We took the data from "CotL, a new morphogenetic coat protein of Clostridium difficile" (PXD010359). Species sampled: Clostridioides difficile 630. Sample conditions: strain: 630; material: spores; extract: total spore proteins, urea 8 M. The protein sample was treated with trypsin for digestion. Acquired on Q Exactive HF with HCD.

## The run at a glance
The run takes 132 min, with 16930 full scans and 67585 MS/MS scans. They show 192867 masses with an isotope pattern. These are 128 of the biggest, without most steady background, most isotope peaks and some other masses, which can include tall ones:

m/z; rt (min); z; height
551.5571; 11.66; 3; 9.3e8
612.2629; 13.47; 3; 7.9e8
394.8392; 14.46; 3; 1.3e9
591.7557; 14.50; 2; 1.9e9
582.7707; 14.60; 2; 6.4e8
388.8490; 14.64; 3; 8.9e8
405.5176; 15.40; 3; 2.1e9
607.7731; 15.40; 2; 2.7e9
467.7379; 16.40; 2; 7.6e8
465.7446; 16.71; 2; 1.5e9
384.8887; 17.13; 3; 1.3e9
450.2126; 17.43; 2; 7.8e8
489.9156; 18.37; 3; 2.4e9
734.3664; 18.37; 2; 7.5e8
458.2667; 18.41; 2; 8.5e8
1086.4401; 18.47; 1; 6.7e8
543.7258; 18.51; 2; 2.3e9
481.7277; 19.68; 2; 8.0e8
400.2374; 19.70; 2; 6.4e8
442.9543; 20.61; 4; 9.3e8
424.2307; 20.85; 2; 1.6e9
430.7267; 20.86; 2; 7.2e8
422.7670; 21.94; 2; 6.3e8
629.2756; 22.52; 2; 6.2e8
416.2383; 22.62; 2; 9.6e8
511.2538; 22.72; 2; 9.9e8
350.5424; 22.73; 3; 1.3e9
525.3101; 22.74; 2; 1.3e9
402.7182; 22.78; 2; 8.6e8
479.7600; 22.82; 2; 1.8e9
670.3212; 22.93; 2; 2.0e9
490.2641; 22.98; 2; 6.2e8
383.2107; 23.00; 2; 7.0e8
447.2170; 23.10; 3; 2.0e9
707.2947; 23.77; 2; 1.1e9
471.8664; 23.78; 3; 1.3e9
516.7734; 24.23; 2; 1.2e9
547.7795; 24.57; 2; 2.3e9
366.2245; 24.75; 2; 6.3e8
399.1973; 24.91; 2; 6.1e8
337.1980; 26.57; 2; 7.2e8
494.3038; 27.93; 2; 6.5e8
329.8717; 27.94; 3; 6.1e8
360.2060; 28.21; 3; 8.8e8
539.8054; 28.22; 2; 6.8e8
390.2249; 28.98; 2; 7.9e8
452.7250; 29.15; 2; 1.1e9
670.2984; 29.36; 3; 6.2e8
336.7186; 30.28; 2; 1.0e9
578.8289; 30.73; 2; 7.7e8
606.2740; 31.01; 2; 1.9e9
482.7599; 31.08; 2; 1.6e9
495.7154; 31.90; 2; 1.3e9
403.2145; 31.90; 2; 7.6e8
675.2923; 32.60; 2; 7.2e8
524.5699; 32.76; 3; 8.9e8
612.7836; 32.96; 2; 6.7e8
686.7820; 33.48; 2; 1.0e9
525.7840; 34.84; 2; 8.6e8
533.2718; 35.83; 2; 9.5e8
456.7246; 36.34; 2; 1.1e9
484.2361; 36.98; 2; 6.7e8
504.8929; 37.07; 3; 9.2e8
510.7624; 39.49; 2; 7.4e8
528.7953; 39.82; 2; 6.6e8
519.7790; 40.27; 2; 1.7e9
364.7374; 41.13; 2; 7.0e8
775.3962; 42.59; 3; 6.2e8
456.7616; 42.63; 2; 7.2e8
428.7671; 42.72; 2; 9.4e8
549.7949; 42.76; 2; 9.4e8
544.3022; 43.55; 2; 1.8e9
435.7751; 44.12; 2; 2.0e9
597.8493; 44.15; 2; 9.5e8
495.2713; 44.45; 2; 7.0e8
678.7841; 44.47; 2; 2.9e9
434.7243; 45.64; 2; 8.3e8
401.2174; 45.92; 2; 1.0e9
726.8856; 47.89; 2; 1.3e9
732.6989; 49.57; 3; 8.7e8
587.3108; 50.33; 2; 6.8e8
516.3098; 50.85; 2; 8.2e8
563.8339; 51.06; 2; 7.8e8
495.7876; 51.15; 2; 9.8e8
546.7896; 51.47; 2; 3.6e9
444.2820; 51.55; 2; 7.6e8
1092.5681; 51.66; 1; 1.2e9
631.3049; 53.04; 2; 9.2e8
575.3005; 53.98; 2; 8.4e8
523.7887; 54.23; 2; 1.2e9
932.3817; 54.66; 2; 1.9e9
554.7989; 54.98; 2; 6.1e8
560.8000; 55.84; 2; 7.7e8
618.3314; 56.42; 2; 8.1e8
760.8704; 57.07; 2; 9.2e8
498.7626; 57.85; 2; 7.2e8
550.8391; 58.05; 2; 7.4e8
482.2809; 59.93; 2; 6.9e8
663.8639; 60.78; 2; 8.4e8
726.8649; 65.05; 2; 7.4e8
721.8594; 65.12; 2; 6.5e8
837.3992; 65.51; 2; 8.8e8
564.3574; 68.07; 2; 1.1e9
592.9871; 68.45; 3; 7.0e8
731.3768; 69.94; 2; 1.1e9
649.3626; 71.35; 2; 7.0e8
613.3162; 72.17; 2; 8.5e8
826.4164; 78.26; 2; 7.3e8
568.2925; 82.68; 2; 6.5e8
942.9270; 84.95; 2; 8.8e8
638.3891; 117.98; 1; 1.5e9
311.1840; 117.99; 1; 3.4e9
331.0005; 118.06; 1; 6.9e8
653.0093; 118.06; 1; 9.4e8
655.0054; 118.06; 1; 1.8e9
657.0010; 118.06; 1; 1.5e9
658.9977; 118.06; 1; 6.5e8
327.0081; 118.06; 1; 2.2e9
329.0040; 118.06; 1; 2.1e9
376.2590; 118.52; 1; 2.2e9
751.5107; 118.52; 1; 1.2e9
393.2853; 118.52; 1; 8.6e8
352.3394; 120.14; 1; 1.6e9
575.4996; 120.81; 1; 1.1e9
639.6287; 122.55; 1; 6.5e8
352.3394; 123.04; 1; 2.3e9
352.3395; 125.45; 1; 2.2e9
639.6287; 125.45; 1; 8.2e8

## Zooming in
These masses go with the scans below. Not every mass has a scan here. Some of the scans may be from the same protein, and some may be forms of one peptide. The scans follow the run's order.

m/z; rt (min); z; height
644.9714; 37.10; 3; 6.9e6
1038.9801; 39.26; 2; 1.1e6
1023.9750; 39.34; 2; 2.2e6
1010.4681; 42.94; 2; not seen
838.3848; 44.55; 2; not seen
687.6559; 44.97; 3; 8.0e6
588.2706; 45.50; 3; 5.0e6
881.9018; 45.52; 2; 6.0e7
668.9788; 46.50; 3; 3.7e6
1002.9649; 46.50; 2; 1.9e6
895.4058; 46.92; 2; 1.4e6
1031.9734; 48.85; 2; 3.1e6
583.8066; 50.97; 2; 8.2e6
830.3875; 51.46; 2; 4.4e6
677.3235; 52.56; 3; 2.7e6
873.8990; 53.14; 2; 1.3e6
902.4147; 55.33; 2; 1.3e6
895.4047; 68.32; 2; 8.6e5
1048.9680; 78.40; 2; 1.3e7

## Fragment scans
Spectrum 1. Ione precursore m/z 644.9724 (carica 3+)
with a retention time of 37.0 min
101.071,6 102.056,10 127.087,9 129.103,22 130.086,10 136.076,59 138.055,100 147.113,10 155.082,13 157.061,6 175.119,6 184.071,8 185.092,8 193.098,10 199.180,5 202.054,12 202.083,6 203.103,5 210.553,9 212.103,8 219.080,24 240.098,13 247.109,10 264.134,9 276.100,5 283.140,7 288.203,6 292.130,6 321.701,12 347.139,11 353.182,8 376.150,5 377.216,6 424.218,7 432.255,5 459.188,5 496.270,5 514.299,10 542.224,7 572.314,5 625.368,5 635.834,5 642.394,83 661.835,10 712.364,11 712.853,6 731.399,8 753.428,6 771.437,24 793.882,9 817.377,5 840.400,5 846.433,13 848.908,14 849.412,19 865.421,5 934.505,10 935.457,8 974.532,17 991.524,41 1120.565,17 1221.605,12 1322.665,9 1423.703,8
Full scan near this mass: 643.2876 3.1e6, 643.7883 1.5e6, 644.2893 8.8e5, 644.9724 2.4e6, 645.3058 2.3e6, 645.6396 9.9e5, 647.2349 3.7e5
Likeliest peptide: AM(+15.99)QYTTTEGYEPLREK
Estimated confidence: 0.99
Competing matches: n/a
What each peak is:
101.071,6[Q immonium] 102.056,10[E immonium] 127.087,9[unassigned] 129.103,22[y1-H2O] 130.086,10[y1-NH3] 136.076,59[Y immonium] 138.055,100[unassigned] 147.113,10[y1] 155.082,13[b2-CH4SO] 157.061,6[unassigned] 175.119,6[unassigned] 184.071,8[unassigned] 185.092,8[internal TT-H2O] 193.098,10[unassigned] 199.180,5[unassigned] 202.054,12[unassigned] 202.083,6[unassigned] 203.103,5[internal TT] 210.553,9[unassigned] 212.103,8[unassigned] 219.080,24[b2] 240.098,13[unassigned] 247.109,10[unassigned] 264.134,9[internal QY-CO] 276.100,5[internal M(+15.99)Q] 283.140,7[b3-CH4SO] 288.203,6[unassigned] 292.130,6[internal QY] 321.701,12[y5^2] 347.139,11[b3] 353.182,8[unassigned] 376.150,5[unassigned] 377.216,6[y6-H2O^2] 424.218,7[unassigned] 432.255,5[y3] 459.188,5[unassigned] 496.270,5[y8^2] 514.299,10[unassigned] 542.224,7[unassigned] 572.314,5[unassigned] 625.368,5[y5-NH3] 635.834,5[unassigned] 642.394,83[y5] 661.835,10[y11^2] 712.364,11[y12^2] 712.853,6[unassigned] 731.399,8[unassigned] 753.428,6[y6-H2O] 771.437,24[y6] 793.882,9[y13^2] 817.377,5[unassigned] 840.400,5[unassigned] 846.433,13[unassigned] 848.908,14[y14-H2O^2] 849.412,19[y14-NH3^2] 865.421,5[unassigned] 934.505,10[y7] 935.457,8[unassigned] 974.532,17[unassigned] 991.524,41[y8] 1120.565,17[y9] 1221.605,12[y10] 1322.665,9[y11] 1423.703,8[y12]

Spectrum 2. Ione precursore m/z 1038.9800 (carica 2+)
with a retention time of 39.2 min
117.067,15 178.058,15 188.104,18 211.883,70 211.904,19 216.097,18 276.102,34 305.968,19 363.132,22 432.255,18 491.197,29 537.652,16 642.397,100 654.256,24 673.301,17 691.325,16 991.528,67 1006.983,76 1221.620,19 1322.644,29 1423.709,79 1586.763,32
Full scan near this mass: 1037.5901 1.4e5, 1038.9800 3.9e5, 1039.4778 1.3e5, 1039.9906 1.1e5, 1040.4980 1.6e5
Relative to scan 1, this peptide measures about 144.05 Da heavier. The peaks in common include that scan's y3, y5, y8, y10, y11 and y12. Moved by the same mass: scan 1's b2 to 363.132 (b3 here), b3 to 491.197 (b4 here).
Likeliest peptide: (+57.02)-SAM(+15.99)QYTTTEGYEPLREK
Estimated confidence: 0.70
Competing matches: n/a
What each peak is:
117.067,15[a1] 178.058,15[unassigned] 188.104,18[a2] 211.883,70[unassigned] 211.904,19[unassigned] 216.097,18[b2] 276.102,34[internal M(+15.99)Q] 305.968,19[unassigned] 363.132,22[b3] 432.255,18[y3] 491.197,29[b4] 537.652,16[unassigned] 642.397,100[y5] 654.256,24[b5] 673.301,17[unassigned] 691.325,16[unassigned] 991.528,67[y8] 1006.983,76[parent-CH4SO^2] 1221.620,19[y10] 1322.644,29[y11] 1423.709,79[y12] 1586.763,32[y13]

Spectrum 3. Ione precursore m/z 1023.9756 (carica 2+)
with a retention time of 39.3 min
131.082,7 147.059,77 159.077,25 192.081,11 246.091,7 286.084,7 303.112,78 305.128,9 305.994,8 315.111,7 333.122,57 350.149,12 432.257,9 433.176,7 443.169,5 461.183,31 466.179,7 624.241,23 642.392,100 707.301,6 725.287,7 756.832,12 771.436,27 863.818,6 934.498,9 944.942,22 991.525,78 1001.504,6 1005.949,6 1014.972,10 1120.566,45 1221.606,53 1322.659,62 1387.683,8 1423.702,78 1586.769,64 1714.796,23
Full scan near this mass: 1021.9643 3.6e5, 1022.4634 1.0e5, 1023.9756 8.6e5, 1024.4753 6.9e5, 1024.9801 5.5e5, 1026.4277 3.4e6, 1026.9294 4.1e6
Likeliest peptide: no peptide assigned

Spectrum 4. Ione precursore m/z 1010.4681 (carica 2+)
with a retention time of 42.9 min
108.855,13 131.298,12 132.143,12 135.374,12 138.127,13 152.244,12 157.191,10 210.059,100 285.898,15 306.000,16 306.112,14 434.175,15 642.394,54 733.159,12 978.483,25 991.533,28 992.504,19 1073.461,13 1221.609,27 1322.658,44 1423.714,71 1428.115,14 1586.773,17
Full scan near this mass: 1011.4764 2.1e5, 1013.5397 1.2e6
Compared with scan 1, this peptide measures about 87.03 Da heavier. Shared peaks include scan 1's y5, y8, y10, y11 and y12. Shifted by that mass: scan 1's b2 to 306.112 (b3 here), b3 to 434.175 (b4 here).
Likeliest peptide: SAM(+15.99)QYTTTEGYEPLREK
Estimated confidence: 0.90
Competing matches: n/a
What each peak is:
108.855,13[unassigned] 131.298,12[unassigned] 132.143,12[unassigned] 135.374,12[unassigned] 138.127,13[unassigned] 152.244,12[unassigned] 157.191,10[unassigned] 210.059,100[unassigned] 285.898,15[unassigned] 306.000,16[unassigned] 306.112,14[b3] 434.175,15[b4] 642.394,54[y5] 733.159,12[unassigned] 978.483,25[unassigned] 991.533,28[y8] 992.504,19[unassigned] 1073.461,13[unassigned] 1221.609,27[y10] 1322.658,44[y11] 1423.714,71[y12] 1428.115,14[unassigned] 1586.773,17[y13]

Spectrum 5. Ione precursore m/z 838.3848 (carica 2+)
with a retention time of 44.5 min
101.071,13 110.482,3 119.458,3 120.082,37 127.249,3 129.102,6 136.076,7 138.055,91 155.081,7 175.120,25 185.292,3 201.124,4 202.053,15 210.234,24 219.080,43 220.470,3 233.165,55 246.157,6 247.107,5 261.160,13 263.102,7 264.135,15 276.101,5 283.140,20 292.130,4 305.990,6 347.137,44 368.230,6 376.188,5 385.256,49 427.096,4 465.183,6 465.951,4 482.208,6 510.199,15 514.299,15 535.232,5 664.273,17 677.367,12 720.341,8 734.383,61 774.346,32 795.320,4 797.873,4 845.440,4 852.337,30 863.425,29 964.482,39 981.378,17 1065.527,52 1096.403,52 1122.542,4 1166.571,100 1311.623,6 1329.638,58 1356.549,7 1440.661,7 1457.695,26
Against scan 1, the neutral mass is about 257.14 Da lighter. Recurring here: scan 1's b2 and b3. Moved by the same mass: scan 1's y3 to 175.120 (y1 here), y5 to 385.256 (y3 here), y6 to 514.299 (y4 here), y7 to 677.367 (y5 here), y8 to 734.383 (y6 here).
Likeliest peptide: AM(+15.99)QYTTTEGYEPLR
Estimated confidence: 0.99
Competing matches: n/a
What each peak is:
101.071,13[Q immonium] 110.482,3[unassigned] 119.458,3[unassigned] 120.082,37[unassigned] 127.249,3[unassigned] 129.102,6[unassigned] 136.076,7[Y immonium] 138.055,91[unassigned] 155.081,7[b2-CH4SO] 175.120,25[y1] 185.292,3[unassigned] 201.124,4[unassigned] 202.053,15[unassigned] 210.234,24[unassigned] 219.080,43[b2] 220.470,3[unassigned] 233.165,55[unassigned] 246.157,6[unassigned] 247.107,5[unassigned] 261.160,13[unassigned] 263.102,7[unassigned] 264.135,15[internal QY-CO] 276.101,5[internal M(+15.99)Q] 283.140,20[b3-CH4SO] 292.130,4[internal QY] 305.990,6[unassigned] 347.137,44[b3] 368.230,6[y3-NH3] 376.188,5[unassigned] 385.256,49[y3] 427.096,4[unassigned] 465.183,6[unassigned] 465.951,4[unassigned] 482.208,6[a4] 510.199,15[b4] 514.299,15[y4] 535.232,5[unassigned] 664.273,17[unassigned] 677.367,12[y5] 720.341,8[y12-H2O^2] 734.383,61[y6] 774.346,32[unassigned] 795.320,4[unassigned] 797.873,4[unassigned] 845.440,4[unassigned] 852.337,30[unassigned] 863.425,29[y7] 964.482,39[y8] 981.378,17[unassigned] 1065.527,52[y9] 1096.403,52[unassigned] 1122.542,4[unassigned] 1166.571,100[y10] 1311.623,6[y11-H2O] 1329.638,58[y11] 1356.549,7[unassigned] 1440.661,7[y12-NH3] 1457.695,26[y12]

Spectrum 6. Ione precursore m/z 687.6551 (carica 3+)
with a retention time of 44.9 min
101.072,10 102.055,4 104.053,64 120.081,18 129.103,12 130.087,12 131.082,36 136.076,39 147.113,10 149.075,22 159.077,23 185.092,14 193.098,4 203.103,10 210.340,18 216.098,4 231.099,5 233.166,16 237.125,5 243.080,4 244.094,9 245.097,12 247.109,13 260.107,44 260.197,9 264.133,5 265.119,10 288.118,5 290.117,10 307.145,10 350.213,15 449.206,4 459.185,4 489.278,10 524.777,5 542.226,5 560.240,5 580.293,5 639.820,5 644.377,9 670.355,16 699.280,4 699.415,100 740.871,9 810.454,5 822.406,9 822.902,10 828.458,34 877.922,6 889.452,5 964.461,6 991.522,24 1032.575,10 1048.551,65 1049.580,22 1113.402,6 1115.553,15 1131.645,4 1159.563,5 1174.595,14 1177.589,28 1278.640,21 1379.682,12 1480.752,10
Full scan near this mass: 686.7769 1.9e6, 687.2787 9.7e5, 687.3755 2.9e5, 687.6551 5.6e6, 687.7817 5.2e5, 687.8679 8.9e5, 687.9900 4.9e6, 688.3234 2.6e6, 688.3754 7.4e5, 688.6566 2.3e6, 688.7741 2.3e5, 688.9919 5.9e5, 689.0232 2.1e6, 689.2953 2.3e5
Likeliest peptide: SAMQYTTTEGYEPLRE(+57.02)K
Estimated confidence: 0.75
Competing matches: n/a
What each peak is:
101.072,10[Q immonium] 102.055,4[E immonium] 104.053,64[M immonium] 120.081,18[unassigned] 129.103,12[y1-H2O] 130.087,12[y1-NH3] 131.082,36[a2] 136.076,39[Y immonium] 147.113,10[y1] 149.075,22[unassigned] 159.077,23[b2] 185.092,14[internal TT-H2O] 193.098,4[unassigned] 203.103,10[internal TT] 210.340,18[unassigned] 216.098,4[unassigned] 231.099,5[internal TE] 233.166,16[unassigned] 237.125,5[internal YT-CO] 243.080,4[unassigned] 244.094,9[unassigned] 245.097,12[unassigned] 247.109,13[internal YT-H2O] 260.107,44[internal MQ] 260.197,9[unassigned] 264.133,5[unassigned] 265.119,10[internal YT] 288.118,5[internal TEG] 290.117,10[b3] 307.145,10[unassigned] 350.213,15[y5^2] 449.206,4[unassigned] 459.185,4[unassigned] 489.278,10[y3] 524.777,5[y8^2] 542.226,5[unassigned] 560.240,5[unassigned] 580.293,5[y9-H2O^2] 639.820,5[y10^2] 644.377,9[unassigned] 670.355,16[unassigned] 699.280,4[unassigned] 699.415,100[y5] 740.871,9[y12^2] 810.454,5[y6-H2O] 822.406,9[y13^2] 822.902,10[y13^2 M+1] 828.458,34[y6] 877.922,6[y14-NH3^2] 889.452,5[unassigned] 964.461,6[unassigned] 991.522,24[y7] 1032.575,10[unassigned] 1048.551,65[y8] 1049.580,22[unassigned] 1113.402,6[unassigned] 1115.553,15[unassigned] 1131.645,4[unassigned] 1159.563,5[y9-H2O] 1174.595,14[unassigned] 1177.589,28[y9] 1278.640,21[y10] 1379.682,12[y11] 1480.752,10[y12]

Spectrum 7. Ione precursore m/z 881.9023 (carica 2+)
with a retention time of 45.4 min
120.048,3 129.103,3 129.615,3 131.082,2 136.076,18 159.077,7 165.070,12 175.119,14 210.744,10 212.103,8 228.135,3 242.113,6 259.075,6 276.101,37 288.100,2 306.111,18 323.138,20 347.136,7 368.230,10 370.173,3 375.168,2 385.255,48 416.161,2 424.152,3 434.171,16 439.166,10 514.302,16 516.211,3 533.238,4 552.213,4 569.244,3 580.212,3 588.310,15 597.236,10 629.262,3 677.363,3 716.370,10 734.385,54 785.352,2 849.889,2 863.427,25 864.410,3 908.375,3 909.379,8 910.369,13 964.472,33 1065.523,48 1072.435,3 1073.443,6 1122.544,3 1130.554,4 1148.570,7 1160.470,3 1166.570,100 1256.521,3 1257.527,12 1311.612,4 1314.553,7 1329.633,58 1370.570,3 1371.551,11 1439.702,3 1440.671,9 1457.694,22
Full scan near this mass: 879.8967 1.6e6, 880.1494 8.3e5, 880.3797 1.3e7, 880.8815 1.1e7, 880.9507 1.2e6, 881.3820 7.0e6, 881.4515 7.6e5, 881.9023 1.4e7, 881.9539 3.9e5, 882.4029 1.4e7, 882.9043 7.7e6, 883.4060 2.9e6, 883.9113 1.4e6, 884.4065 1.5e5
Compared with scan 5, this peptide measures about 87.03 Da heavier. Shared peaks include that scan's y5, y6, y7, y8, y9, y10, y11 and y12. Moved by the same mass: scan 5's b2 to 306.111 (b3 here), b3 to 434.171 (b4 here), b4 to 597.236 (b5 here).
Likeliest peptide: SAM(+15.99)QYTTTEGYEPLR
Estimated confidence: 0.99
Competing matches: n/a
What each peak is:
120.048,3[unassigned] 129.103,3[unassigned] 129.615,3[unassigned] 131.082,2[a2] 136.076,18[Y immonium] 159.077,7[b2] 165.070,12[unassigned] 175.119,14[y1] 210.744,10[unassigned] 212.103,8[unassigned] 228.135,3[unassigned] 242.113,6[b3-CH4SO] 259.075,6[unassigned] 276.101,37[internal M(+15.99)Q] 288.100,2[b3-H2O] 306.111,18[b3] 323.138,20[unassigned] 347.136,7[unassigned] 368.230,10[y3-NH3] 370.173,3[b4-CH4SO] 375.168,2[unassigned] 385.255,48[y3] 416.161,2[b4-H2O] 424.152,3[unassigned] 434.171,16[b4] 439.166,10[internal M(+15.99)QY] 514.302,16[y4] 516.211,3[unassigned] 533.238,4[b5-CH4SO] 552.213,4[unassigned] 569.244,3[unassigned] 580.212,3[b5-NH3] 588.310,15[unassigned] 597.236,10[b5] 629.262,3[unassigned] 677.363,3[y5] 716.370,10[y6-H2O] 734.385,54[y6] 785.352,2[unassigned] 849.889,2[unassigned] 863.427,25[y7] 864.410,3[unassigned] 908.375,3[unassigned] 909.379,8[unassigned] 910.369,13[unassigned] 964.472,33[y8] 1065.523,48[y9] 1072.435,3[unassigned] 1073.443,6[unassigned] 1122.544,3[unassigned] 1130.554,4[unassigned] 1148.570,7[y10-H2O] 1160.470,3[unassigned] 1166.570,100[y10] 1256.521,3[unassigned] 1257.527,12[unassigned] 1311.612,4[unassigned] 1314.553,7[b12-CH4SO] 1329.633,58[y11] 1370.570,3[unassigned] 1371.551,11[unassigned] 1439.702,3[unassigned] 1440.671,9[y12-NH3] 1457.694,22[y12]

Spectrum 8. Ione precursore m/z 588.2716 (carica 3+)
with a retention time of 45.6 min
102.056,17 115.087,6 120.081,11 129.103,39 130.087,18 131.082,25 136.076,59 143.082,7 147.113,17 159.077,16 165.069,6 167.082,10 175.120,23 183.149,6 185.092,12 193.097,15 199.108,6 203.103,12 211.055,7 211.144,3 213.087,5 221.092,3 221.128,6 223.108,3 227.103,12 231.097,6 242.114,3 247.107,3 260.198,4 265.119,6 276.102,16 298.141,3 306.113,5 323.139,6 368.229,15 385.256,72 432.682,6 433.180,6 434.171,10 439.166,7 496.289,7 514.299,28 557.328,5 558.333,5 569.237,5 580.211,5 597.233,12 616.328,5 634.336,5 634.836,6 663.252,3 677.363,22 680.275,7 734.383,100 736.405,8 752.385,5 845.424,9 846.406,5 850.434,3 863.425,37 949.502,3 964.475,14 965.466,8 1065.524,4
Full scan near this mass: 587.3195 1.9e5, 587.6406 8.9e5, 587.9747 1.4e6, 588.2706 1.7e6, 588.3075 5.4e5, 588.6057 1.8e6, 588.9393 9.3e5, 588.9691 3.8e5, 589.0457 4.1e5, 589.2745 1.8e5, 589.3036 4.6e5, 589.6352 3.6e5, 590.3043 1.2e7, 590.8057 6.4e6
The same neutral mass as scan 7, at another charge and at about the same time. Recurring here: scan 7's y1, y3, y4, y5, y6, y7, y8 and y9.
Likeliest peptide: SAM(+15.99)QYTTTEGYEPLR
Estimated confidence: 0.99
Competing matches: n/a
What each peak is:
102.056,17[E immonium] 115.087,6[unassigned] 120.081,11[unassigned] 129.103,39[unassigned] 130.087,18[unassigned] 131.082,25[a2] 136.076,59[Y immonium] 143.082,7[unassigned] 147.113,17[unassigned] 159.077,16[b2] 165.069,6[unassigned] 167.082,10[unassigned] 175.120,23[y1] 183.149,6[internal PL-CO] 185.092,12[internal TT-H2O] 193.097,15[internal GY-CO] 199.108,6[internal EP-CO] 203.103,12[internal TT] 211.055,7[unassigned] 211.144,3[internal PL] 213.087,5[internal TE-H2O] 221.092,3[internal GY] 221.128,6[unassigned] 223.108,3[unassigned] 227.103,12[internal EP] 231.097,6[internal TE] 242.114,3[b3-CH4SO] 247.107,3[internal YT-H2O] 260.198,4[unassigned] 265.119,6[internal YT] 276.102,16[internal M(+15.99)Q] 298.141,3[unassigned] 306.113,5[b3] 323.139,6[unassigned] 368.229,15[y3-NH3] 385.256,72[y3] 432.682,6[unassigned] 433.180,6[unassigned] 434.171,10[b4] 439.166,7[internal M(+15.99)QY] 496.289,7[y4-H2O] 514.299,28[y4] 557.328,5[unassigned] 558.333,5[unassigned] 569.237,5[a5] 580.211,5[b5-NH3] 597.233,12[b5] 616.328,5[unassigned] 634.336,5[unassigned] 634.836,6[unassigned] 663.252,3[unassigned] 677.363,22[y5] 680.275,7[b6-H2O] 734.383,100[y6] 736.405,8[unassigned] 752.385,5[unassigned] 845.424,9[y7-H2O] 846.406,5[y7-NH3] 850.434,3[unassigned] 863.425,37[y7] 949.502,3[unassigned] 964.475,14[y8] 965.466,8[unassigned] 1065.524,4[y9]

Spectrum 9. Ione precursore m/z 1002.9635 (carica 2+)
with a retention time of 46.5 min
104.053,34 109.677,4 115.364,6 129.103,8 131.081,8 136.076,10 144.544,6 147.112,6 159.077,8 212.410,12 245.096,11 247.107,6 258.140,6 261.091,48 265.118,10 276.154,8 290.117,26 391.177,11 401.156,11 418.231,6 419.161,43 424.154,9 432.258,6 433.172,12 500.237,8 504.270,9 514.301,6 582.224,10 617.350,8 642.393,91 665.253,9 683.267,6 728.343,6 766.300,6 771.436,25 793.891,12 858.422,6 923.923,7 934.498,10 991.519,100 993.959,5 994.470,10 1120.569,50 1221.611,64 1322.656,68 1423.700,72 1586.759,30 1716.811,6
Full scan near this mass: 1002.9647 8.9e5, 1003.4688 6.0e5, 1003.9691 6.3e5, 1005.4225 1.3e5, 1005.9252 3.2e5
Compared with scan 4, this peptide measures about 15.01 Da lighter. The peaks in common include scan 4's y5, y8, y10, y11, y12 and y13. Moved by the same mass: that scan's b4 to 419.161.
Likeliest peptide: SAMQ(+0.98)YTTTEGYEPLREK
Estimated confidence: 0.99
Competing matches: n/a
What each peak is:
104.053,34[M immonium] 109.677,4[unassigned] 115.364,6[unassigned] 129.103,8[y1-H2O] 131.081,8[a2] 136.076,10[Y immonium] 144.544,6[unassigned] 147.112,6[y1] 159.077,8[b2] 212.410,12[unassigned] 245.096,11[unassigned] 247.107,6[internal YT-H2O] 258.140,6[y2-H2O] 261.091,48[internal MQ(+0.98)] 265.118,10[internal YT] 276.154,8[y2] 290.117,26[b3] 391.177,11[unassigned] 401.156,11[b4-H2O] 418.231,6[unassigned] 419.161,43[b4] 424.154,9[internal MQ(+0.98)Y] 432.258,6[y3] 433.172,12[unassigned] 500.237,8[unassigned] 504.270,9[unassigned] 514.301,6[unassigned] 582.224,10[b5] 617.350,8[unassigned] 642.393,91[y5] 665.253,9[b6-H2O] 683.267,6[b6] 728.343,6[unassigned] 766.300,6[b7-H2O] 771.436,25[y6] 793.891,12[y13^2] 858.422,6[y14^2] 923.923,7[y15^2] 934.498,10[y7] 991.519,100[y8] 993.959,5[parent-H2O^2] 994.470,10[parent-NH3^2] 1120.569,50[y9] 1221.611,64[y10] 1322.656,68[y11] 1423.700,72[y12] 1586.759,30[y13] 1716.811,6[unassigned]

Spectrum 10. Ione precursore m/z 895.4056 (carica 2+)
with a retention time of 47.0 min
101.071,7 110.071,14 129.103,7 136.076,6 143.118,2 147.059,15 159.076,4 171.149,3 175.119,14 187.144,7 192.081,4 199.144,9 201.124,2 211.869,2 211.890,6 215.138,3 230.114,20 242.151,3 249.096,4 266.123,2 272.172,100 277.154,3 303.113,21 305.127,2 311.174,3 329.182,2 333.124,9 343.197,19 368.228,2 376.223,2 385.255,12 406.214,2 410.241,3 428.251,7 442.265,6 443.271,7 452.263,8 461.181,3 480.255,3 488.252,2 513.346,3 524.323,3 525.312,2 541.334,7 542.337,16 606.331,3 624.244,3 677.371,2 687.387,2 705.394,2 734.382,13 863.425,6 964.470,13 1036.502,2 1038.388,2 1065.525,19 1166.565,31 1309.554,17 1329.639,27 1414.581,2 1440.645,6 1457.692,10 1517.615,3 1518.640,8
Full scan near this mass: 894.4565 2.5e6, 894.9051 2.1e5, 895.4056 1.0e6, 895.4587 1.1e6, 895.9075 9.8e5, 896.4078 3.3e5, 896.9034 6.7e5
Against scan 8, the neutral mass is about 27.00 Da heavier. Shared peaks include scan 8's y1, y3, y6, y7, y8 and y9. Moved by the same mass: scan 8's b3 to 333.124, b4 to 461.181, b5 to 624.244.
Likeliest peptide: (+43.01)-SAMQYTTTEGYEPLR
Estimated confidence: 0.75
Competing matches: n/a
What each peak is:
101.071,7[Q immonium] 110.071,14[unassigned] 129.103,7[unassigned] 136.076,6[Y immonium] 143.118,2[unassigned] 147.059,15[unassigned] 159.076,4[unassigned] 171.149,3[unassigned] 175.119,14[y1] 187.144,7[unassigned] 192.081,4[unassigned] 199.144,9[unassigned] 201.124,2[unassigned] 211.869,2[unassigned] 211.890,6[unassigned] 215.138,3[unassigned] 230.114,20[unassigned] 242.151,3[unassigned] 249.096,4[unassigned] 266.123,2[unassigned] 272.172,100[unassigned] 277.154,3[unassigned] 303.113,21[unassigned] 305.127,2[a3] 311.174,3[unassigned] 329.182,2[unassigned] 333.124,9[b3] 343.197,19[unassigned] 368.228,2[y3-NH3] 376.223,2[unassigned] 385.255,12[y3] 406.214,2[unassigned] 410.241,3[unassigned] 428.251,7[unassigned] 442.265,6[unassigned] 443.271,7[unassigned] 452.263,8[unassigned] 461.181,3[b4] 480.255,3[unassigned] 488.252,2[unassigned] 513.346,3[unassigned] 524.323,3[unassigned] 525.312,2[unassigned] 541.334,7[unassigned] 542.337,16[unassigned] 606.331,3[unassigned] 624.244,3[b5] 677.371,2[unassigned] 687.387,2[unassigned] 705.394,2[unassigned] 734.382,13[y6] 863.425,6[y7] 964.470,13[y8] 1036.502,2[unassigned] 1038.388,2[unassigned] 1065.525,19[y9] 1166.565,31[y10] 1309.554,17[unassigned] 1329.639,27[y11] 1414.581,2[unassigned] 1440.645,6[y12-NH3] 1457.692,10[y12] 1517.615,3[unassigned] 1518.640,8[unassigned]

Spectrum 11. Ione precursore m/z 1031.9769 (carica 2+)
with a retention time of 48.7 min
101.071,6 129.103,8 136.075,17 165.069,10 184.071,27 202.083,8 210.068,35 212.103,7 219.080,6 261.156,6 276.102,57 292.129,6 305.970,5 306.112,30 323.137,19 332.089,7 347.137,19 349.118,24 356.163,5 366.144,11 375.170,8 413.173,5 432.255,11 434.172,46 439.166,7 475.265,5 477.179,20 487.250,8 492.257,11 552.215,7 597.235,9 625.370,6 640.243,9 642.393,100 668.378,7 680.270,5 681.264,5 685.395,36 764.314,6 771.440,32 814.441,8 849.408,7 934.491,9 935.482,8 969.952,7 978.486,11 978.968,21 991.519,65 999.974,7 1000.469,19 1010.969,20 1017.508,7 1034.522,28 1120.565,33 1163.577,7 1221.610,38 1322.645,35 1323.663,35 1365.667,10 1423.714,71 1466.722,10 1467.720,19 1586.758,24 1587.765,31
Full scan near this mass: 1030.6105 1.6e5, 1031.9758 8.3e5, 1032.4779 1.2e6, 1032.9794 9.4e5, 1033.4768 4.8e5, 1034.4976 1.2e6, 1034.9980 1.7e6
Against scan 4, this peptide measures about 43.02 Da heavier. Shared peaks include scan 4's y5, y8, y10, y11, y12 and y13.
Likeliest peptide: (+43.01)-SAM(+15.99)QYTTTEGYEPLREK
Estimated confidence: 0.80
Competing matches: n/a
What each peak is:
101.071,6[Q immonium] 129.103,8[y1-H2O] 136.075,17[Y immonium] 165.069,10[unassigned] 184.071,27[b2-H2O] 202.083,8[b2] 210.068,35[unassigned] 212.103,7[unassigned] 219.080,6[internal AM(+15.99)] 261.156,6[unassigned] 276.102,57[internal M(+15.99)Q] 292.129,6[internal QY] 305.970,5[unassigned] 306.112,30[unassigned] 323.137,19[unassigned] 332.089,7[unassigned] 347.137,19[internal AM(+15.99)Q] 349.118,24[b3] 356.163,5[unassigned] 366.144,11[unassigned] 375.170,8[unassigned] 413.173,5[unassigned] 432.255,11[y3] 434.172,46[unassigned] 439.166,7[internal M(+15.99)QY] 475.265,5[unassigned] 477.179,20[b4] 487.250,8[y8-H2O^2] 492.257,11[unassigned] 552.215,7[unassigned] 597.235,9[unassigned] 625.370,6[y5-NH3] 640.243,9[b5] 642.393,100[y5] 668.378,7[unassigned] 680.270,5[unassigned] 681.264,5[unassigned] 685.395,36[unassigned] 764.314,6[unassigned] 771.440,32[y6] 814.441,8[unassigned] 849.408,7[y14-NH3^2] 934.491,9[y7] 935.482,8[unassigned] 969.952,7[unassigned] 978.486,11[unassigned] 978.968,21[unassigned] 991.519,65[y8] 999.974,7[parent-CH4SO^2] 1000.469,19[unassigned] 1010.969,20[unassigned] 1017.508,7[unassigned] 1034.522,28[unassigned] 1120.565,33[y9] 1163.577,7[unassigned] 1221.610,38[y10] 1322.645,35[y11] 1323.663,35[unassigned] 1365.667,10[unassigned] 1423.714,71[y12] 1466.722,10[unassigned] 1467.720,19[unassigned] 1586.758,24[y13] 1587.765,31[y13 M+1]

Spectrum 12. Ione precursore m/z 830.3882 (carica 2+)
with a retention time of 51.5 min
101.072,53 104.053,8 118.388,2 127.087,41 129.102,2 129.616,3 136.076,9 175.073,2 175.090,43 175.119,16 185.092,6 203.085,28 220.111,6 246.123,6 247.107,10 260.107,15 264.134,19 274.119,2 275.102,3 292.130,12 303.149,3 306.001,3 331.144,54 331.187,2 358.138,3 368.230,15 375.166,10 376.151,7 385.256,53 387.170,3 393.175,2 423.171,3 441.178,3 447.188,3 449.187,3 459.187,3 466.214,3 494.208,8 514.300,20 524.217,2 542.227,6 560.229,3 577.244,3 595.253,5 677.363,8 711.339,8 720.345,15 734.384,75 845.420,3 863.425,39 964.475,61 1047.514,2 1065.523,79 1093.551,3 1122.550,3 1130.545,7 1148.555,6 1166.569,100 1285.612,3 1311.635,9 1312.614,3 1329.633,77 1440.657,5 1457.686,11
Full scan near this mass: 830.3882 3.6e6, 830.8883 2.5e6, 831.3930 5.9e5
Relative to scan 5, the neutral mass is about 15.99 Da lighter. Shared peaks include scan 5's y5, y6, y7, y8, y9, y10, y11 and y12. Moved by the same mass: scan 5's b2 to 203.085, b3 to 331.144, b4 to 494.208.
Likeliest peptide: AMQYTTTEGYEPLR
Estimated confidence: 0.99
Competing matches: n/a
What each peak is:
101.072,53[Q immonium] 104.053,8[M immonium] 118.388,2[unassigned] 127.087,41[unassigned] 129.102,2[unassigned] 129.616,3[unassigned] 136.076,9[Y immonium] 175.073,2[unassigned] 175.090,43[a2] 175.119,16[y1] 185.092,6[unassigned] 203.085,28[b2] 220.111,6[unassigned] 246.123,6[unassigned] 247.107,10[unassigned] 260.107,15[internal MQ] 264.134,19[internal QY-CO] 274.119,2[unassigned] 275.102,3[unassigned] 292.130,12[internal QY] 303.149,3[a3] 306.001,3[unassigned] 331.144,54[b3] 331.187,2[unassigned] 358.138,3[unassigned] 368.230,15[y3-NH3] 375.166,10[internal QYT-H2O] 376.151,7[unassigned] 385.256,53[y3] 387.170,3[unassigned] 393.175,2[internal QYT] 423.171,3[internal MQY] 441.178,3[unassigned] 447.188,3[internal GYEP] 449.187,3[unassigned] 459.187,3[unassigned] 466.214,3[a4] 494.208,8[b4] 514.300,20[y4] 524.217,2[internal MQYT] 542.227,6[unassigned] 560.229,3[unassigned] 577.244,3[b5-H2O] 595.253,5[b5] 677.363,8[y5] 711.339,8[unassigned] 720.345,15[y12-H2O^2] 734.384,75[y6] 845.420,3[y7-H2O] 863.425,39[y7] 964.475,61[y8] 1047.514,2[y9-H2O] 1065.523,79[y9] 1093.551,3[unassigned] 1122.550,3[unassigned] 1130.545,7[unassigned] 1148.555,6[y10-H2O] 1166.569,100[y10] 1285.612,3[unassigned] 1311.635,9[unassigned] 1312.614,3[y11-NH3] 1329.633,77[y11] 1440.657,5[y12-NH3] 1457.686,11[y12]

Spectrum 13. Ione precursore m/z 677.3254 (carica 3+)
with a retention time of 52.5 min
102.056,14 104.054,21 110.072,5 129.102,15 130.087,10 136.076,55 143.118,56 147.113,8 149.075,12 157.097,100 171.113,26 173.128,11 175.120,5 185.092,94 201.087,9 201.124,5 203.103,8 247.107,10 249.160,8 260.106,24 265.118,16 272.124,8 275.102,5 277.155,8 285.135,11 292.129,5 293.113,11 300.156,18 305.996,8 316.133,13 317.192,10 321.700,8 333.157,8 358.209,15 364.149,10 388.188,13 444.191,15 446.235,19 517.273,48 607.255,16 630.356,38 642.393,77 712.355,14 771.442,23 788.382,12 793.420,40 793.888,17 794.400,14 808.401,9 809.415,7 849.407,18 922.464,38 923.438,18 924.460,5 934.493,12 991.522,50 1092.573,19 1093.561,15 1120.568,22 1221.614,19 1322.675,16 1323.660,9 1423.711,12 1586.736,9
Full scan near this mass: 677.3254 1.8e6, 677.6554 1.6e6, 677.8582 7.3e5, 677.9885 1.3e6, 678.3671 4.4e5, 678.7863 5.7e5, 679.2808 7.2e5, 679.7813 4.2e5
Relative to scan 4, this peptide measures about 10.03 Da heavier. Shared peaks include scan 4's y5, y8, y10, y11 and y12.
Likeliest peptide: (+26.02)-SAMQYTTTEGYEPLREK
Estimated confidence: 0.80
Competing matches: n/a
What each peak is:
102.056,14[E immonium] 104.054,21[M immonium] 110.072,5[unassigned] 129.102,15[y1-H2O] 130.087,10[y1-NH3] 136.076,55[Y immonium] 143.118,56[unassigned] 147.113,8[y1] 149.075,12[unassigned] 157.097,100[a2] 171.113,26[unassigned] 173.128,11[unassigned] 175.120,5[unassigned] 185.092,94[b2] 201.087,9[unassigned] 201.124,5[unassigned] 203.103,8[internal TT] 247.107,10[internal YT-H2O] 249.160,8[unassigned] 260.106,24[internal MQ] 265.118,16[internal YT] 272.124,8[unassigned] 275.102,5[internal YE-H2O] 277.155,8[unassigned] 285.135,11[unassigned] 292.129,5[internal QY] 293.113,11[internal YE] 300.156,18[unassigned] 305.996,8[unassigned] 316.133,13[b3] 317.192,10[unassigned] 321.700,8[y5^2] 333.157,8[unassigned] 358.209,15[unassigned] 364.149,10[unassigned] 388.188,13[unassigned] 444.191,15[b4] 446.235,19[unassigned] 517.273,48[unassigned] 607.255,16[b5] 630.356,38[unassigned] 642.393,77[y5] 712.355,14[y12^2] 771.442,23[y6] 788.382,12[unassigned] 793.420,40[unassigned] 793.888,17[y13^2] 794.400,14[unassigned] 808.401,9[unassigned] 809.415,7[unassigned] 849.407,18[y14-NH3^2] 922.464,38[unassigned] 923.438,18[y15^2] 924.460,5[unassigned] 934.493,12[y7] 991.522,50[y8] 1092.573,19[unassigned] 1093.561,15[unassigned] 1120.568,22[y9] 1221.614,19[y10] 1322.675,16[y11] 1323.660,9[unassigned] 1423.711,12[y12] 1586.736,9[unassigned]

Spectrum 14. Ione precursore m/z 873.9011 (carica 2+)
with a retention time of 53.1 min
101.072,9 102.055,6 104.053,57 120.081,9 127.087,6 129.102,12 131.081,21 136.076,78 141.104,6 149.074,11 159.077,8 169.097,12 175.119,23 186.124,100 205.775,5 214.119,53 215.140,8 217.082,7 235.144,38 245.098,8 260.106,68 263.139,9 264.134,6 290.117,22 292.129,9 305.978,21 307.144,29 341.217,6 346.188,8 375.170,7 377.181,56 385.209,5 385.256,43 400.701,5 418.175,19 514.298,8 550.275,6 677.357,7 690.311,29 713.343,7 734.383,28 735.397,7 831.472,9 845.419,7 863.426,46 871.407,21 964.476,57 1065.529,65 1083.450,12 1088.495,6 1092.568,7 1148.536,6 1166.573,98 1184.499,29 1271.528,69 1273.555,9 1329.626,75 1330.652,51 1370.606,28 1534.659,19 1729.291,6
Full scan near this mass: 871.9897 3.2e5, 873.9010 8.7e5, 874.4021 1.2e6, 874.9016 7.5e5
Compared with scan 7, this peptide measures about 16.00 Da lighter. Shared peaks include scan 7's y4, y5, y6, y7, y8, y9, y10 and y11. Shifted by that mass: scan 7's b3 to 290.117, b4 to 418.175.
Likeliest peptide: SAMQYTTTEGYEPLR
Estimated confidence: 0.99
Competing matches: n/a
What each peak is:
101.072,9[Q immonium] 102.055,6[E immonium] 104.053,57[M immonium] 120.081,9[unassigned] 127.087,6[unassigned] 129.102,12[unassigned] 131.081,21[a2] 136.076,78[Y immonium] 141.104,6[unassigned] 149.074,11[unassigned] 159.077,8[b2] 169.097,12[unassigned] 175.119,23[y1] 186.124,100[unassigned] 205.775,5[unassigned] 214.119,53[unassigned] 215.140,8[unassigned] 217.082,7[unassigned] 235.144,38[unassigned] 245.098,8[unassigned] 260.106,68[internal MQ] 263.139,9[unassigned] 264.134,6[internal QY-CO] 290.117,22[b3] 292.129,9[internal QY] 305.978,21[unassigned] 307.144,29[unassigned] 341.217,6[unassigned] 346.188,8[unassigned] 375.170,7[unassigned] 377.181,56[unassigned] 385.209,5[unassigned] 385.256,43[y3] 400.701,5[unassigned] 418.175,19[b4] 514.298,8[y4] 550.275,6[unassigned] 677.357,7[y5] 690.311,29[unassigned] 713.343,7[unassigned] 734.383,28[y6] 735.397,7[unassigned] 831.472,9[unassigned] 845.419,7[y7-H2O] 863.426,46[y7] 871.407,21[unassigned] 964.476,57[y8] 1065.529,65[y9] 1083.450,12[unassigned] 1088.495,6[unassigned] 1092.568,7[unassigned] 1148.536,6[unassigned] 1166.573,98[y10] 1184.499,29[unassigned] 1271.528,69[unassigned] 1273.555,9[unassigned] 1329.626,75[y11] 1330.652,51[unassigned] 1370.606,28[unassigned] 1534.659,19[unassigned] 1729.291,6[unassigned]

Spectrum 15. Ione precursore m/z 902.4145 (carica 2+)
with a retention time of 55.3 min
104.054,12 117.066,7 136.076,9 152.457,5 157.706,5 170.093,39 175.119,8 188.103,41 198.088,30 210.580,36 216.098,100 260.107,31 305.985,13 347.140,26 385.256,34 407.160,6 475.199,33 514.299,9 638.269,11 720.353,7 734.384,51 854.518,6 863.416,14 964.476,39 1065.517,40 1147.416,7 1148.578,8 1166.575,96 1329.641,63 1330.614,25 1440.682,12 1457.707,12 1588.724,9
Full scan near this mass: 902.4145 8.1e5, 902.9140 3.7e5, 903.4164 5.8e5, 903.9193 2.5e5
Relative to scan 14, the neutral mass is about 57.03 Da heavier. The peaks in common include scan 14's y3, y4, y6, y7, y8, y9, y10 and y11. Moved by the same mass: that scan's b2 to 216.098, b3 to 347.140, b4 to 475.199.
Likeliest peptide: (+57.02)-SAMQYTTTEGYEPLR
Estimated confidence: 0.70
Competing matches: n/a
What each peak is:
104.054,12[M immonium] 117.066,7[a1] 136.076,9[Y immonium] 152.457,5[unassigned] 157.706,5[unassigned] 170.093,39[unassigned] 175.119,8[y1] 188.103,41[a2] 198.088,30[b2-H2O] 210.580,36[unassigned] 216.098,100[b2] 260.107,31[internal MQ] 305.985,13[unassigned] 347.140,26[b3] 385.256,34[y3] 407.160,6[unassigned] 475.199,33[b4] 514.299,9[y4] 638.269,11[b5] 720.353,7[y12-H2O^2] 734.384,51[y6] 854.518,6[unassigned] 863.416,14[y7] 964.476,39[y8] 1065.517,40[y9] 1147.416,7[unassigned] 1148.578,8[y10-H2O] 1166.575,96[y10] 1329.641,63[y11] 1330.614,25[unassigned] 1440.682,12[y12-NH3] 1457.707,12[y12] 1588.724,9[y13]

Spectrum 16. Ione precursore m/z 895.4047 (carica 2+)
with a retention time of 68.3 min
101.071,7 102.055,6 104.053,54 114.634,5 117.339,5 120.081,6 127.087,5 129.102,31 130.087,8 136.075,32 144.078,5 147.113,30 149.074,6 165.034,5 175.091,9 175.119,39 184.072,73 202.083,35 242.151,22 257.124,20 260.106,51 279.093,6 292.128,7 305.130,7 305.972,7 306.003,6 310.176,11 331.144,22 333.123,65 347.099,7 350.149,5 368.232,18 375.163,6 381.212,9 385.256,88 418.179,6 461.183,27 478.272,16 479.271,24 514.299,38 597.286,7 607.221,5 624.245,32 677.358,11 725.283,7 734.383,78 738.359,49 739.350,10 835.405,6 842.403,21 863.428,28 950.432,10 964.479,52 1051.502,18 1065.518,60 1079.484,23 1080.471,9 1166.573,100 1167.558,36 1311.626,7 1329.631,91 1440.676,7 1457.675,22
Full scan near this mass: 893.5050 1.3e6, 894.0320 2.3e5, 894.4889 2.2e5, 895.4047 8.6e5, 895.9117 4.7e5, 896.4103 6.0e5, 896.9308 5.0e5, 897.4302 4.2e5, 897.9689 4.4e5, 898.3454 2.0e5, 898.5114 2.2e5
Relative to scan 14, the neutral mass is about 43.01 Da heavier. Recurring here: scan 14's y4, y5, y6, y7, y8, y9, y10 and y11. Shifted by that mass: scan 14's b2 to 202.083, b3 to 333.123, b4 to 461.183.
Likeliest peptide: (+43.01)-SAMQYTTTEGYEPLR
Estimated confidence: 0.90
Competing matches: n/a
What each peak is:
101.071,7[Q immonium] 102.055,6[E immonium] 104.053,54[M immonium] 114.634,5[unassigned] 117.339,5[unassigned] 120.081,6[unassigned] 127.087,5[unassigned] 129.102,31[unassigned] 130.087,8[unassigned] 136.075,32[Y immonium] 144.078,5[unassigned] 147.113,30[unassigned] 149.074,6[unassigned] 165.034,5[unassigned] 175.091,9[unassigned] 175.119,39[y1] 184.072,73[b2-H2O] 202.083,35[b2] 242.151,22[unassigned] 257.124,20[unassigned] 260.106,51[internal MQ] 279.093,6[unassigned] 292.128,7[internal QY] 305.130,7[a3] 305.972,7[unassigned] 306.003,6[unassigned] 310.176,11[unassigned] 331.144,22[internal AMQ] 333.123,65[b3] 347.099,7[unassigned] 350.149,5[unassigned] 368.232,18[y3-NH3] 375.163,6[unassigned] 381.212,9[unassigned] 385.256,88[y3] 418.179,6[unassigned] 461.183,27[b4] 478.272,16[unassigned] 479.271,24[unassigned] 514.299,38[y4] 597.286,7[unassigned] 607.221,5[b5-NH3] 624.245,32[b5] 677.358,11[y5] 725.283,7[b6] 734.383,78[y6] 738.359,49[unassigned] 739.350,10[unassigned] 835.405,6[unassigned] 842.403,21[unassigned] 863.428,28[y7] 950.432,10[unassigned] 964.479,52[y8] 1051.502,18[unassigned] 1065.518,60[y9] 1079.484,23[unassigned] 1080.471,9[unassigned] 1166.573,100[y10] 1167.558,36[unassigned] 1311.626,7[y11-H2O] 1329.631,91[y11] 1440.676,7[y12-NH3] 1457.675,22[y12]

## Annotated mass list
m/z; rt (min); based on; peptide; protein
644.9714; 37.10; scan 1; AM(+15.99)QYTTTEGYEPLREK; Aminotransferase (Q181R8)
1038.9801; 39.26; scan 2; (+57.02)-SAM(+15.99)QYTTTEGYEPLREK (uncertain); Aminotransferase (Q181R8), if the peptide is right
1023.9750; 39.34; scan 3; unknown; -
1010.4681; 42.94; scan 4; SAM(+15.99)QYTTTEGYEPLREK; Aminotransferase (Q181R8)
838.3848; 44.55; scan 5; AM(+15.99)QYTTTEGYEPLR; Aminotransferase (Q181R8)
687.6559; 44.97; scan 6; SAMQYTTTEGYEPLRE(+57.02)K (uncertain); Aminotransferase (Q181R8), if the peptide is right
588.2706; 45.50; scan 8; SAM(+15.99)QYTTTEGYEPLR; Aminotransferase (Q181R8)
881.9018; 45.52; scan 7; SAM(+15.99)QYTTTEGYEPLR; Aminotransferase (Q181R8)
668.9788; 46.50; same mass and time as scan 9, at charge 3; SAMQ(+0.98)YTTTEGYEPLREK; Aminotransferase (Q181R8)
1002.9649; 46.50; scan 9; SAMQ(+0.98)YTTTEGYEPLREK; Aminotransferase (Q181R8)
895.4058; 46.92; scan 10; (+43.01)-SAMQYTTTEGYEPLR (uncertain); Aminotransferase (Q181R8), if the peptide is right
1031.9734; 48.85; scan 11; (+43.01)-SAM(+15.99)QYTTTEGYEPLREK (uncertain); Aminotransferase (Q181R8), if the peptide is right
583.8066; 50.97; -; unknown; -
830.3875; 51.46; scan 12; AMQYTTTEGYEPLR; Aminotransferase (Q181R8)
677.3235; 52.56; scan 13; (+26.02)-SAMQYTTTEGYEPLREK (uncertain); Aminotransferase (Q181R8), if the peptide is right
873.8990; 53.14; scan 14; SAMQYTTTEGYEPLR; Aminotransferase (Q181R8)
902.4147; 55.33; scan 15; (+57.02)-SAMQYTTTEGYEPLR (uncertain); Aminotransferase (Q181R8), if the peptide is right
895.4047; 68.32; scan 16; (+43.01)-SAMQYTTTEGYEPLR; Aminotransferase (Q181R8)
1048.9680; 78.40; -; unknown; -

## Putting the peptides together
- Scans 1, 4, 5, 7, 8, 9, 12, 14 and 16: 4 peptides of Aminotransferase (CD630_36640, Q181R8). These scans cover residues 61-77 of its 398 residues. Scans 2, 6, 10, 11, 13 and 15 may belong here too.